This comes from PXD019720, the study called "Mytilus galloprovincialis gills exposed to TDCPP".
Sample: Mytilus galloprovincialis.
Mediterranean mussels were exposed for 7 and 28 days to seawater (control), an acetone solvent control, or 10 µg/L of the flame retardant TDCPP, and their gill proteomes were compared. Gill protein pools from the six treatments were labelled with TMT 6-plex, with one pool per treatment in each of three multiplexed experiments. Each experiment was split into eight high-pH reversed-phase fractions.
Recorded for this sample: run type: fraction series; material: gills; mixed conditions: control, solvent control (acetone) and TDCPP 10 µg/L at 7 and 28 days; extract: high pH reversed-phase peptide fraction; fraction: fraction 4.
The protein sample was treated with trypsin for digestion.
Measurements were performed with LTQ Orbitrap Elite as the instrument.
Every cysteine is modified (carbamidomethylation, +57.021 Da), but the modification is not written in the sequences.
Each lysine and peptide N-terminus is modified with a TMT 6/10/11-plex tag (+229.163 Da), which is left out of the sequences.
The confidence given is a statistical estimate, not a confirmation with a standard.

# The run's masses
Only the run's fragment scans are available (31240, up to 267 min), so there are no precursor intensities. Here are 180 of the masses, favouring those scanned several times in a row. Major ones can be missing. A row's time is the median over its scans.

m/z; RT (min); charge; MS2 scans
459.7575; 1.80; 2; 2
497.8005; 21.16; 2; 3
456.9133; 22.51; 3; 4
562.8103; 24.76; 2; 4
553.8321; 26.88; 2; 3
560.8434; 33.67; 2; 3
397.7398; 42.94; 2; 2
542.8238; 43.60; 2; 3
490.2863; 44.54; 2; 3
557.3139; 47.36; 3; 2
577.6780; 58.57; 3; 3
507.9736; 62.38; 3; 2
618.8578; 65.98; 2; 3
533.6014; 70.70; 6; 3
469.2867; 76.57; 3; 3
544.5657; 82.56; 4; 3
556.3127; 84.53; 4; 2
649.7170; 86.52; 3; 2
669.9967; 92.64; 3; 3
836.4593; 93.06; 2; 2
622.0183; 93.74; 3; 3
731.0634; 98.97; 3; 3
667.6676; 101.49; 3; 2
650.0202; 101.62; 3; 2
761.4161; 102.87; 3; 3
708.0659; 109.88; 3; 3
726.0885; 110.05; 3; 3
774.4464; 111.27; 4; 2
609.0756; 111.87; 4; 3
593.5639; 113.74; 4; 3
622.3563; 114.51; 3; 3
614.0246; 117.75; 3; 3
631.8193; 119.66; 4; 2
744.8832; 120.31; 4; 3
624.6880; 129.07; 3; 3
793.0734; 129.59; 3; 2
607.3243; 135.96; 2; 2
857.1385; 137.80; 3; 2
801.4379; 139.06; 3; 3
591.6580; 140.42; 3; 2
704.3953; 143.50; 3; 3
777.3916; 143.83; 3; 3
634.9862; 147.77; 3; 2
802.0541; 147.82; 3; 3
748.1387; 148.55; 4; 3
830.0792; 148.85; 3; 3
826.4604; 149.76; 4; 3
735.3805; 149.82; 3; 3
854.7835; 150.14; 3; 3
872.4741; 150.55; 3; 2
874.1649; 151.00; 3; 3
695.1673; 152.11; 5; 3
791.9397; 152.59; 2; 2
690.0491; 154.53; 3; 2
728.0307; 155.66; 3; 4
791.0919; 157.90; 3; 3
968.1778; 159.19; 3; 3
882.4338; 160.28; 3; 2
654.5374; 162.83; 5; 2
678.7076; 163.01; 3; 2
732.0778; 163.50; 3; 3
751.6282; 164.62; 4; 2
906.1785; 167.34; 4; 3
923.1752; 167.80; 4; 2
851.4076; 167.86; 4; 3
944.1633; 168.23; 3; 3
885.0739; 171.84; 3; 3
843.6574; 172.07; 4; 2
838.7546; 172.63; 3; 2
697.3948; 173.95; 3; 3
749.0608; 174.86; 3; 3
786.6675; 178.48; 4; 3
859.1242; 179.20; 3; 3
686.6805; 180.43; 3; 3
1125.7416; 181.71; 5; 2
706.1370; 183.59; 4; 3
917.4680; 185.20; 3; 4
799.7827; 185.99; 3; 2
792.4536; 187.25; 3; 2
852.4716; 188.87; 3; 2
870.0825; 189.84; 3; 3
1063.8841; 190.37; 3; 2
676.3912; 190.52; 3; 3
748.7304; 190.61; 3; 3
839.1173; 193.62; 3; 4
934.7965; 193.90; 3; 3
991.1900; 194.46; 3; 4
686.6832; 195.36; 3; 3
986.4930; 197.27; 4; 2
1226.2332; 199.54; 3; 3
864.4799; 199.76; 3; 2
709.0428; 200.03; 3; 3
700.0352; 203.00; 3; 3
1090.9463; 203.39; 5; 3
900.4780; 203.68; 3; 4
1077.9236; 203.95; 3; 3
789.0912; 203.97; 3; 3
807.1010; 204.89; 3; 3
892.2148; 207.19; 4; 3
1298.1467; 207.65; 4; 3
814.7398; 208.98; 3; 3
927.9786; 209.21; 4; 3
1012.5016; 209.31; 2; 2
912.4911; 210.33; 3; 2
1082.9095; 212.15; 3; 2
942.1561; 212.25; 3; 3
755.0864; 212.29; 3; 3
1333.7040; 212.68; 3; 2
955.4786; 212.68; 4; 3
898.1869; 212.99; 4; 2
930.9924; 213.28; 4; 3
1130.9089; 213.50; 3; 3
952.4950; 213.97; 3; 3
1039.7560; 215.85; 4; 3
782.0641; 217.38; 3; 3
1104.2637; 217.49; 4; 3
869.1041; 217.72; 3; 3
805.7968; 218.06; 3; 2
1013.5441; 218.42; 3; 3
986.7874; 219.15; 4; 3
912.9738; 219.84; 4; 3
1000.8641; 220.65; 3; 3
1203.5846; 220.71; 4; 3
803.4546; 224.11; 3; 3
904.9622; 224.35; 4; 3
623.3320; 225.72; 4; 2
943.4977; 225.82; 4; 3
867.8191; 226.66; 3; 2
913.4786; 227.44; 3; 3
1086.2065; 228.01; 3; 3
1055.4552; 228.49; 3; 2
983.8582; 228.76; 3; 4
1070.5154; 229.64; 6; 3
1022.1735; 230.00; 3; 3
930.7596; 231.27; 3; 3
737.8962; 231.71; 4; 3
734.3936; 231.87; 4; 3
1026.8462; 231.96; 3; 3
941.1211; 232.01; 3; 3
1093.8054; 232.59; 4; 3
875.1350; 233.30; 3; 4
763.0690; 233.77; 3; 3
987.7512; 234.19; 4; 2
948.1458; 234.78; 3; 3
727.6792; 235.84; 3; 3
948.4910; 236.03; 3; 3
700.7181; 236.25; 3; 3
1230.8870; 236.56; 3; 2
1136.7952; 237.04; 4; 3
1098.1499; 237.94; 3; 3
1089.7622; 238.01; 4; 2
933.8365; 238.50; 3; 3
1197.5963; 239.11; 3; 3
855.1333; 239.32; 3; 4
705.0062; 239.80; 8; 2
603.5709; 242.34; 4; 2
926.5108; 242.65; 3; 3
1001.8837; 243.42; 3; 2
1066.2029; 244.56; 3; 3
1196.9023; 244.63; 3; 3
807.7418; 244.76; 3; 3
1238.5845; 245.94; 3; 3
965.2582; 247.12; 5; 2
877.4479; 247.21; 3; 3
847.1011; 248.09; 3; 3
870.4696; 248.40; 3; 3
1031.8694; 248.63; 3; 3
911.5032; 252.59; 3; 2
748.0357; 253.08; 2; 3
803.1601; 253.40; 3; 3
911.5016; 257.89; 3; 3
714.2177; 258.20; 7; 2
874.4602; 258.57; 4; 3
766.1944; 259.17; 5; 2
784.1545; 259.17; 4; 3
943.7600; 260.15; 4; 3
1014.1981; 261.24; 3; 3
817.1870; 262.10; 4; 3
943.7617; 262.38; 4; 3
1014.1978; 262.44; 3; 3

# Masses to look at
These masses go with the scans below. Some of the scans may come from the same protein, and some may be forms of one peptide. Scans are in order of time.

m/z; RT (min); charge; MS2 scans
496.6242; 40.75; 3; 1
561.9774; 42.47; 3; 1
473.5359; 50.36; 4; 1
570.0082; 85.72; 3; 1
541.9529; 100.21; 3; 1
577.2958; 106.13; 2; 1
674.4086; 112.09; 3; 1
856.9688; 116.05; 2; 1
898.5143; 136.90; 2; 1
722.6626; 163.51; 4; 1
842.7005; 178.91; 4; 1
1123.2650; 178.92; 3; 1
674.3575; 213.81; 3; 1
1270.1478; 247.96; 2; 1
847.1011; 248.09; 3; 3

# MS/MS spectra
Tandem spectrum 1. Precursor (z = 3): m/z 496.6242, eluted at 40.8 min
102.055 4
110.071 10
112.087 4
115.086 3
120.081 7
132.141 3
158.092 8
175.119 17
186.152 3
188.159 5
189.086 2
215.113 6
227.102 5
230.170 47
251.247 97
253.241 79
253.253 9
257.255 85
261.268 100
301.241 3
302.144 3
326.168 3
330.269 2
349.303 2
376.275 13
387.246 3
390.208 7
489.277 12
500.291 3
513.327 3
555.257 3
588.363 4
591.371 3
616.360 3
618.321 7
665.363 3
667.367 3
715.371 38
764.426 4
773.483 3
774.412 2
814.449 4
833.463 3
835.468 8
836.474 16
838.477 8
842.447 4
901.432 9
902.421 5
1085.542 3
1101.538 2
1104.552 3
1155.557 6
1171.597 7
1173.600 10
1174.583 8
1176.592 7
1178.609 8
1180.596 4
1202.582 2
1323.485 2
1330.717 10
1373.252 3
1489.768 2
Leading candidate: KGEPEVASGR
Confidence: 99%
Fragment ions:
102.055,E immonium
112.087,R-17 immonium
158.092,y(1)-17
175.119,y(1)
215.113,y(2)-17
230.170,whole tag
302.144,y(3)-17
387.246,b(3)^2
390.208,y(4)
489.277,y(5)
500.291,b(5)^2
618.321,y(6)
715.371,y(7)
773.483,b(3)
901.432,y(9)

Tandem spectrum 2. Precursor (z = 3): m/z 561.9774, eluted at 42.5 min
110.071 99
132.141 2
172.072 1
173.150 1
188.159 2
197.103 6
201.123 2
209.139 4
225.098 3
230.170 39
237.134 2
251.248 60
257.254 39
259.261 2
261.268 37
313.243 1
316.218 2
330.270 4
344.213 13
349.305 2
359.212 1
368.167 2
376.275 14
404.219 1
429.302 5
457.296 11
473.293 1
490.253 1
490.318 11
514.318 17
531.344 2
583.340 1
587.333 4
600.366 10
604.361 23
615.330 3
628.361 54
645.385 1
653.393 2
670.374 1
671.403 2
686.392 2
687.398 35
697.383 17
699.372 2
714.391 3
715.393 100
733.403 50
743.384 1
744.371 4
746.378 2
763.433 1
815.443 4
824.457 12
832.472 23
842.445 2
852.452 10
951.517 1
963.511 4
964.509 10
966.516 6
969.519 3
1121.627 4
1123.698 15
Leading candidate: NIGNSHVENNK
Confidence: 99%
Fragment ions:
110.071,H immonium
172.072,GN internal
197.103,SH-28 internal
209.139,HV-28 internal
225.098,SH internal
230.170,whole tag
237.134,HV internal
316.218,a(1)
344.213,b(1)
376.275,y(1)
429.302,a(2)
457.296,b(2)
473.293,y(2)-17
490.318,y(2)
514.318,b(3)
587.333,y(3)-17
600.366,a(4)
604.361,y(3)
628.361,b(4)
687.398,a(5)
697.383,b(5)-18
715.393,b(5)
733.403,y(4)
815.443,y(5)-17
824.457,a(6)
832.472,y(5)
852.452,b(6)
951.517,b(7)

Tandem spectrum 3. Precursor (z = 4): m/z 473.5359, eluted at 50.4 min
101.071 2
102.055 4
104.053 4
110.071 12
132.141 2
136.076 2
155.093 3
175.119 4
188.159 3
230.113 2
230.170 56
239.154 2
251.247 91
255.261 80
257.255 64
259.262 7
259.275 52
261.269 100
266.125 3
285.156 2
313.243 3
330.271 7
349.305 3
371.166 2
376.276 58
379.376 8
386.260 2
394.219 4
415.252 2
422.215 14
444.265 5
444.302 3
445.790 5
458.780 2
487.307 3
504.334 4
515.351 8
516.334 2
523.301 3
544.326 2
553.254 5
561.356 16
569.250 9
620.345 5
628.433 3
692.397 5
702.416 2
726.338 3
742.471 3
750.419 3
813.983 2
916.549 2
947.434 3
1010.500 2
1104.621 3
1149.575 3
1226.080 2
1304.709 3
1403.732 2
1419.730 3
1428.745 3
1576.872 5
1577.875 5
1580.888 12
Leading candidate: KEAEESNLRK
Confidence: 90%
Fragment ions:
102.055,E immonium
230.170,whole tag
376.276,y(1)
458.780,b(4)^2
515.351,y(2)-17
523.301,b(5)^2
628.433,y(3)-17
742.471,y(4)-17
916.549,b(4)
1104.621,y(7)
1304.709,y(9)

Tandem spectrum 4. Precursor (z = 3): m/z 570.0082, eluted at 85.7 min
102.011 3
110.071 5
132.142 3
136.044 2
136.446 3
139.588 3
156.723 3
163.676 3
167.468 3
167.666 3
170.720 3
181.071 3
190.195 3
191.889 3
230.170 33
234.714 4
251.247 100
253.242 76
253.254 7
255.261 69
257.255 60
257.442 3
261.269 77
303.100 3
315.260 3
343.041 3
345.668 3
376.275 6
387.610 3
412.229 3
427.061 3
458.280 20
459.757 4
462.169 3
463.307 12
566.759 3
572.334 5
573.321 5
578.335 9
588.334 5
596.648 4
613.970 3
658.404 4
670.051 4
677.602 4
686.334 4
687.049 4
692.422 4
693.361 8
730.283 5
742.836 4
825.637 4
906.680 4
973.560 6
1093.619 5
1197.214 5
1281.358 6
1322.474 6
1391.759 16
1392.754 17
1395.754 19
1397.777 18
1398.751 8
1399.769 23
Leading candidate: LDVTKDDSK
Confidence: 90%
Fragment ions:
230.170,whole tag
315.260,a(1)
376.275,y(1)
458.280,b(2)
463.307,y(2)
578.335,y(3)
693.361,y(4)

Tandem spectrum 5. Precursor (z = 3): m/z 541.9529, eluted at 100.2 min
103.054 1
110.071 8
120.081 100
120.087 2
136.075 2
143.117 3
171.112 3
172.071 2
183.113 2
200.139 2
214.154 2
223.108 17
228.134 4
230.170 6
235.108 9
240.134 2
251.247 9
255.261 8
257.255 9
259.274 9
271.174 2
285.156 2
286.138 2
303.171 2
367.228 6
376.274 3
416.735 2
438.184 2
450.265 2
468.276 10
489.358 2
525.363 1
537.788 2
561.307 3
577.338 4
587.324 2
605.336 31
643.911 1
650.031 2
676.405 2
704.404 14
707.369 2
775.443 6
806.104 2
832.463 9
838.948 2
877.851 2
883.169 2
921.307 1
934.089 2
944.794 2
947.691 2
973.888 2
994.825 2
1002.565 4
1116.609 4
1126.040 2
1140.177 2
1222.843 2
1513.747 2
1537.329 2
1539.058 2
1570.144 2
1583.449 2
Leading candidate: HTHVAGIGNIGDFG
Confidence: 99%
Fragment ions:
110.071,H immonium
120.081,F immonium
143.117,VA-28 internal
171.112,VA internal
172.071,GN internal
200.139,NI-28 internal
223.108,y(2)
228.134,NI internal
230.170,whole tag
285.156,IGN internal
286.138,IGD internal
303.171,b(3)^2
367.228,b(1)
416.735,b(6)^2
450.265,b(2)-18
468.276,b(2)
577.338,a(3)
587.324,b(3)-18
605.336,b(3)
676.405,a(4)
704.404,b(4)
775.443,b(5)
832.463,b(6)
1002.565,b(8)
1116.609,b(9)

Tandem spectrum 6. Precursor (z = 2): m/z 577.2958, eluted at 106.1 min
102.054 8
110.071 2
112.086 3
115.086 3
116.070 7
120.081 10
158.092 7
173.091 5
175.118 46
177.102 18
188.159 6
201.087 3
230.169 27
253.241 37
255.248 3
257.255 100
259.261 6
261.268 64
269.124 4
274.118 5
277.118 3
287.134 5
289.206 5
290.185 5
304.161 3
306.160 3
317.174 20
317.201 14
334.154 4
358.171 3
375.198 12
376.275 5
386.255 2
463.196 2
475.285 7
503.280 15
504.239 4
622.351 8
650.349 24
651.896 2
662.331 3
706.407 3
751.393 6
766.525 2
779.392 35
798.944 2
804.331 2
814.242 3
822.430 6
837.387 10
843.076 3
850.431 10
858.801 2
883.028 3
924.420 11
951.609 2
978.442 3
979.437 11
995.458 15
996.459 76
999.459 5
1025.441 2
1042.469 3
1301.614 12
Leading candidate: SWFEAER
Confidence: 99%
Fragment ions:
102.054,E immonium
112.086,R-17 immonium
120.081,F immonium
158.092,y(1)-17
175.118,y(1)
230.169,whole tag
287.134,y(2)-17
289.206,a(1)
304.161,y(2)
317.201,b(1)
358.171,y(3)-17
375.198,y(3)
463.196,WFE internal
475.285,a(2)
503.280,b(2)
504.239,y(4)
622.351,a(3)
650.349,b(3)
751.393,a(4)
779.392,b(4)
822.430,a(5)
837.387,y(6)
850.431,b(5)

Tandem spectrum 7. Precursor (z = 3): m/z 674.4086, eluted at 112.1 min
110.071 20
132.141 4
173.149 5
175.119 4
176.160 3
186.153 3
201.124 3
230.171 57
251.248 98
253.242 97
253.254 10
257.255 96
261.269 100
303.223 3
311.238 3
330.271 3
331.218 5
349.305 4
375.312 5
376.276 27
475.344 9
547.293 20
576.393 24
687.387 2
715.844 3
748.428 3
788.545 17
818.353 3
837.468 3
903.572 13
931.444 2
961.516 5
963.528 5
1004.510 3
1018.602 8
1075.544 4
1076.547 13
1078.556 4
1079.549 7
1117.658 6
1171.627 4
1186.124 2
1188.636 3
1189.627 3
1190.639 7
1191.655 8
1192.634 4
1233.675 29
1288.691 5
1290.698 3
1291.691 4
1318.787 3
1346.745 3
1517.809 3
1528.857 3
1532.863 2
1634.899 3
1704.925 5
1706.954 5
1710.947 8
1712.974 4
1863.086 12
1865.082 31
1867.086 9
Leading candidate: TTDKVDDIVTVK
Confidence: 99%
Fragment ions:
230.171,whole tag
303.223,a(1)
331.218,b(1)
376.276,y(1)
475.344,y(2)
547.293,b(3)
576.393,y(3)
788.545,y(5)
903.572,y(6)
1018.602,y(7)
1117.658,y(8)
1233.675,b(7)
1528.857,b(10)-18

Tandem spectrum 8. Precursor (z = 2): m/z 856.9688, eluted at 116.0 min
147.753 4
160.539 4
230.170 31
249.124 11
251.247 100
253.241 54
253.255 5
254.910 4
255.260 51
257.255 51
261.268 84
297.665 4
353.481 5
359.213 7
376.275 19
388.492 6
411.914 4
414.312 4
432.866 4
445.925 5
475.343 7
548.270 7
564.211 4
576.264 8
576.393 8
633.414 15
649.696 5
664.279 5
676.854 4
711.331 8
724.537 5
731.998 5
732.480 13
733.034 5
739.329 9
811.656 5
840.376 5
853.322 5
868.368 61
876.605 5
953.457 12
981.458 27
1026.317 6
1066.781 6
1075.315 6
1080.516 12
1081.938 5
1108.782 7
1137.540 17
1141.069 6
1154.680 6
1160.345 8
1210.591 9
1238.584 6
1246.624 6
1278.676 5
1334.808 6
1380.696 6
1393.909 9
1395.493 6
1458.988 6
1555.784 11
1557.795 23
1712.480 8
Leading candidate: EGCYEIVGTVK
Confidence: 99%
Fragment ions:
230.170,whole tag
359.213,b(1)
376.275,y(1)
475.343,y(2)
548.270,a(3)
576.264,b(3)
576.393,y(3)
633.414,y(4)
711.331,a(4)
732.480,y(5)
739.329,b(4)
840.376,a(5)
868.368,b(5)
953.457,a(6)
981.458,b(6)
1080.516,b(7)
1137.540,b(8)
1210.591,a(9)
1238.584,b(9)

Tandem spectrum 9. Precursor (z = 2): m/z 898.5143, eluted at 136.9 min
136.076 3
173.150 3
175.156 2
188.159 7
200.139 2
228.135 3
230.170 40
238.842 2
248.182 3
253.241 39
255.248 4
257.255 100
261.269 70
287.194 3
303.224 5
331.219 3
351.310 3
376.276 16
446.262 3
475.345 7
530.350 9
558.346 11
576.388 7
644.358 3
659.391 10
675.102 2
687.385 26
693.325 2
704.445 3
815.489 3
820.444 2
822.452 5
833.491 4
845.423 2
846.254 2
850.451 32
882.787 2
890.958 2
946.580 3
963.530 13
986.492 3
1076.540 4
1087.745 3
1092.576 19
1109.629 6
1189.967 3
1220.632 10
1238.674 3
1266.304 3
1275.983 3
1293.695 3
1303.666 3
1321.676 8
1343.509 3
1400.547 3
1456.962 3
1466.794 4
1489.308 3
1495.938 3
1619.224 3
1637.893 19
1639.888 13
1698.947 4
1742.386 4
Leading candidate: TNLEYIEQTVK
Confidence: 99%
Fragment ions:
136.076,Y immonium
230.170,whole tag
303.224,a(1)
331.219,b(1)
376.276,y(1)
475.345,y(2)
530.350,a(3)
558.346,b(3)
576.388,y(3)
659.391,a(4)
687.385,b(4)
704.445,y(4)
815.489,y(5)-18
822.452,a(5)
833.491,y(5)
850.451,b(5)
946.580,y(6)
963.530,b(6)
1092.576,b(7)
1109.629,y(7)
1220.632,b(8)
1238.674,y(8)
1303.666,b(9)-18
1321.676,b(9)

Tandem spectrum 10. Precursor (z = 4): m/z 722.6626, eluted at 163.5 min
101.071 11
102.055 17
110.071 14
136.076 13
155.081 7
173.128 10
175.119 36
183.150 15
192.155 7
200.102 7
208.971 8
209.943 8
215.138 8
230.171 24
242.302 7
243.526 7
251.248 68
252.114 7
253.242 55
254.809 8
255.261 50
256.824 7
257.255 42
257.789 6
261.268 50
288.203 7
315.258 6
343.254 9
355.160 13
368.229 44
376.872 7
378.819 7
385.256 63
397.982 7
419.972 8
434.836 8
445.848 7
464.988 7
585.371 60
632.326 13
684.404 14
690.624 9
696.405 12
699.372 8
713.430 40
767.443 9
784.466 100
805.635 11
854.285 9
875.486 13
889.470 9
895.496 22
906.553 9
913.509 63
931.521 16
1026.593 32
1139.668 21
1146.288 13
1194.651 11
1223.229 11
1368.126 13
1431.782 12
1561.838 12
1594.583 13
Leading candidate: LNEVKREEYELLEAQSIPLR
Confidence: 99%
Fragment ions:
101.071,Q immonium
102.055,E immonium
136.076,Y immonium
175.119,y(1)
200.102,AQ internal
230.171,whole tag
288.203,y(2)
315.258,a(1)
343.254,b(1)
368.229,y(3)-17
385.256,y(3)
585.371,y(5)
696.405,y(6)-17
713.430,y(6)
767.443,y(7)-17
784.466,y(7)
895.496,y(8)-18
913.509,y(8)
931.521,b(11)^2
1026.593,y(9)
1139.668,y(10)
1431.782,y(12)

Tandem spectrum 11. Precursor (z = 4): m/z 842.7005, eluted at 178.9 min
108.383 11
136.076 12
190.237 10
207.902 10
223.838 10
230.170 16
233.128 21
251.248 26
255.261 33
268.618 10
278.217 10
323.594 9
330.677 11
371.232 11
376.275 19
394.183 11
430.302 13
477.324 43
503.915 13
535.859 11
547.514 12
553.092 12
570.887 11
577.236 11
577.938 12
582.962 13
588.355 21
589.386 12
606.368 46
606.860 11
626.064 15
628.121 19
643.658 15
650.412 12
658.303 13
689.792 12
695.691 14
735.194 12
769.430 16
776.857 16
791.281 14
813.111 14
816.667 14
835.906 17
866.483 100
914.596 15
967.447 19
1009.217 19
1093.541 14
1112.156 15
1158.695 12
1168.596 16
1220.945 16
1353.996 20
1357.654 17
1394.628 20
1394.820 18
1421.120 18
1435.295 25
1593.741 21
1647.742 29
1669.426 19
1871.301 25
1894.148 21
Leading candidate: AYGSRDDVPQIAVIITDGVSTNPYETK
Confidence: 90%
Fragment ions:
136.076,Y immonium
230.170,whole tag
376.275,y(1)
477.324,y(2)
588.355,y(3)-18
606.368,y(3)
769.430,y(4)
866.483,y(5)
1093.541,b(8)
1168.596,y(8)

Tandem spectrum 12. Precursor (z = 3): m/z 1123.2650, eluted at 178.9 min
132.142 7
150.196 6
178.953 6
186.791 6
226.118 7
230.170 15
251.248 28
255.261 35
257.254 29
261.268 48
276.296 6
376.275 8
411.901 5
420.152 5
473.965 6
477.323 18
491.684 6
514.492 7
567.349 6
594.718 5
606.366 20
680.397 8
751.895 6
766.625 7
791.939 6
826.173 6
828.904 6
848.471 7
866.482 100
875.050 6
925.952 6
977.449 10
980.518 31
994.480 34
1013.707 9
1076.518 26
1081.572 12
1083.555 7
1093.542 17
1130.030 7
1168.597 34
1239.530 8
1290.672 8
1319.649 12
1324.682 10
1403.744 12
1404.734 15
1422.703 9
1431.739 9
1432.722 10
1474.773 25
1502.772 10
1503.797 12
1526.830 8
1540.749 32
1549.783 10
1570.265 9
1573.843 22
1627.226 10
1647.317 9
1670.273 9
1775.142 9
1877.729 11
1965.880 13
Same neutral mass as scan 11, in a different charge state and at about the same time. The peaks in common include scan 11's b(8), y(1), y(2), y(3), y(5) and y(8).
Leading candidate: AYGSRDDVPQIAVIITDGVSTNPYETK
Confidence: 99%
Fragment ions:
226.118,PQ internal
230.170,whole tag
376.275,y(1)
477.323,y(2)
606.366,y(3)
751.895,b(12)^2
848.471,y(5)-18
866.482,y(5)
977.449,b(7)-17
980.518,y(6)
994.480,b(7)
1076.518,b(8)-17
1081.572,y(7)
1093.542,b(8)
1168.597,y(8)
1324.682,y(10)
1403.744,a(11)
1422.703,y(11)-17
1431.739,b(11)
1474.773,a(12)
1502.772,b(12)
1540.749,y(12)

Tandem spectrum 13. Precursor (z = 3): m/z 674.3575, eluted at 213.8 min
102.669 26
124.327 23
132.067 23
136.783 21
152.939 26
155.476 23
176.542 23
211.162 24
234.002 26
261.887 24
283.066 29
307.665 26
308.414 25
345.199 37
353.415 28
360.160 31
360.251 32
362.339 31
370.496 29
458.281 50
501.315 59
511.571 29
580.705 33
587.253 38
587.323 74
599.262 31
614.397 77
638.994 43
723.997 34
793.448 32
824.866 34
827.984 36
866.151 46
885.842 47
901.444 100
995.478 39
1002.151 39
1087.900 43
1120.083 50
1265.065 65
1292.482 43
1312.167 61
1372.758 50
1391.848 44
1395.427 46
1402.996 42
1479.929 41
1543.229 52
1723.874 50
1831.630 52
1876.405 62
Leading candidate: DIEQADFDMLLVNLR
Confidence: 90%
Fragment ions:
345.199,b(1)
458.281,b(2)
501.315,y(4)
587.323,b(3)
614.397,y(5)
901.444,b(6)

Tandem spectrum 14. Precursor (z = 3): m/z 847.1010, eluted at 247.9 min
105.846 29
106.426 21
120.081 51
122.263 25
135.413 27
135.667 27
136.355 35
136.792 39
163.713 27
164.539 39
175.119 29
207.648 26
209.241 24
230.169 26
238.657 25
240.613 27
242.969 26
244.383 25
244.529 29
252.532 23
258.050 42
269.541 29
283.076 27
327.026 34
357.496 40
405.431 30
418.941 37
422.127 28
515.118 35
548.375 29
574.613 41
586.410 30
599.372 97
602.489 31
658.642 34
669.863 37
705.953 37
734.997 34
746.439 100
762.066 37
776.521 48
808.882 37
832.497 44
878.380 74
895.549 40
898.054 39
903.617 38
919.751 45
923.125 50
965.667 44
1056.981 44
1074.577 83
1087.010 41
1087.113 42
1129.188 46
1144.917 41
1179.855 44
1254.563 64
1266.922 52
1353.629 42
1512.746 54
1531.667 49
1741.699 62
Leading candidate: QIQFVNDIVDFLDVGSDETR
Confidence: 90%
Fragment ions:
120.081,F immonium
175.119,y(1)
230.169,whole tag
599.372,b(3)
746.439,b(4)
878.380,y(8)
1074.577,b(7)

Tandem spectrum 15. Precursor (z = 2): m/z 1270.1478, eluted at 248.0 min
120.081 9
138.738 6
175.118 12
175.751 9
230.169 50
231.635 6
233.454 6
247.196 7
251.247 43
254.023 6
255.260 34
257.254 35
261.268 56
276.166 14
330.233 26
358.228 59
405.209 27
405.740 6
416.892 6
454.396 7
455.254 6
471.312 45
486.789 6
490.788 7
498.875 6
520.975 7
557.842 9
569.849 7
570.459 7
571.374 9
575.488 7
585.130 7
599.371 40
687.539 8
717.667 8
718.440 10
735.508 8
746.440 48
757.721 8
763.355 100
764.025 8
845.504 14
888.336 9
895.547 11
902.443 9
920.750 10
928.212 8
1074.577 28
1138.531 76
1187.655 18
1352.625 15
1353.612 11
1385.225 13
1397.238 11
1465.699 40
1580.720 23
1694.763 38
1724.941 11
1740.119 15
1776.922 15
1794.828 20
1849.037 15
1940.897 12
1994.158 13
Same neutral mass as scan 14, in a different charge state and at about the same time. The peaks in common include that scan's b(3), b(4), b(7) and y(1).
Leading candidate: QIQFVNDIVDFLDVGSDETR
Confidence: 99%
Fragment ions:
120.081,F immonium
175.118,y(1)
230.169,whole tag
276.166,y(2)
330.233,a(1)
358.228,b(1)
405.209,y(3)
471.312,b(2)
571.374,a(3)
599.371,b(3)
718.440,a(4)
746.440,b(4)
763.355,y(7)
845.504,b(5)
1074.577,b(7)
1138.531,y(10)
1187.655,b(8)
1352.625,y(12)
1465.699,y(13)
1580.720,y(14)
1694.763,y(15)
1776.922,b(13)
1940.897,y(17)

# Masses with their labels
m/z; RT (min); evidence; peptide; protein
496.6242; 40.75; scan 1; KGEPEVASGR; Xylose isomerase (A0A8B6FK68)
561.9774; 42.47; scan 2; NIGNSHVENNK; Uncharacterized protein (A0A8B6F1R7)
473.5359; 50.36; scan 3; KEAEESNLRK; Adenylate kinase (A0A8B6CT20)
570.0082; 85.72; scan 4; LDVTKDDSK; Adenylate kinase (A0A8B6CT20)
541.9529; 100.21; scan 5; HTHVAGIGNIGDFG; Uncharacterized protein (A0A8B6F1R7)
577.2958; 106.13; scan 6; SWFEAER; C-type lectin domain family 10 member A (A0A8B6F8K4)
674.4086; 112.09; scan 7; TTDKVDDIVTVK; Coactosin-like protein (A0A8B6FSW2)
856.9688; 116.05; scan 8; EGCYEIVGTVK; Adenylate kinase (A0A8B6CT20)
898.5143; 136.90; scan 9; TNLEYIEQTVK; C-type lectin domain family 10 member A (A0A8B6F8K4)
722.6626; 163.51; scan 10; LNEVKREEYELLEAQSIPLR; Adenylate kinase (A0A8B6CT20)
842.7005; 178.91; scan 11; AYGSRDDVPQIAVIITDGVSTNPYETK; VWFA domain-containing protein (A0A8B6CB10)
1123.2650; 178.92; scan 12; AYGSRDDVPQIAVIITDGVSTNPYETK; VWFA domain-containing protein (A0A8B6CB10)
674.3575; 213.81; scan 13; DIEQADFDMLLVNLR; Adenylate kinase (A0A8B6CT20)
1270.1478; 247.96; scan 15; QIQFVNDIVDFLDVGSDETR; VWFA domain-containing protein (A0A8B6CB10)
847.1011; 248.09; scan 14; QIQFVNDIVDFLDVGSDETR; VWFA domain-containing protein (A0A8B6CB10)

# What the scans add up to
- Scans 2 and 5: 2 peptides of Uncharacterized protein (MGAL_10B012054, A0A8B6F1R7). These scans cover residues 337-361 of its 426 residues.
- Scans 3, 4, 8, 10 and 13: 5 peptides of Adenylate kinase (MGAL_10B025828, A0A8B6CT20). These scans cover residues 63-73, 304-318, 573-581, 632-641 and 651-670 of its 712 residues.
- Scans 6 and 9: 2 peptides of C-type lectin domain family 10 member A (MGAL_10B023822, A0A8B6F8K4). These scans cover residues 38-48 and 81-87 of its 174 residues.
- Scans 11, 12, 14 and 15: 2 peptides of VWFA domain-containing protein (MGAL_10B052808, A0A8B6CB10). These scans cover residues 56-75 and 356-382 of its 443 residues.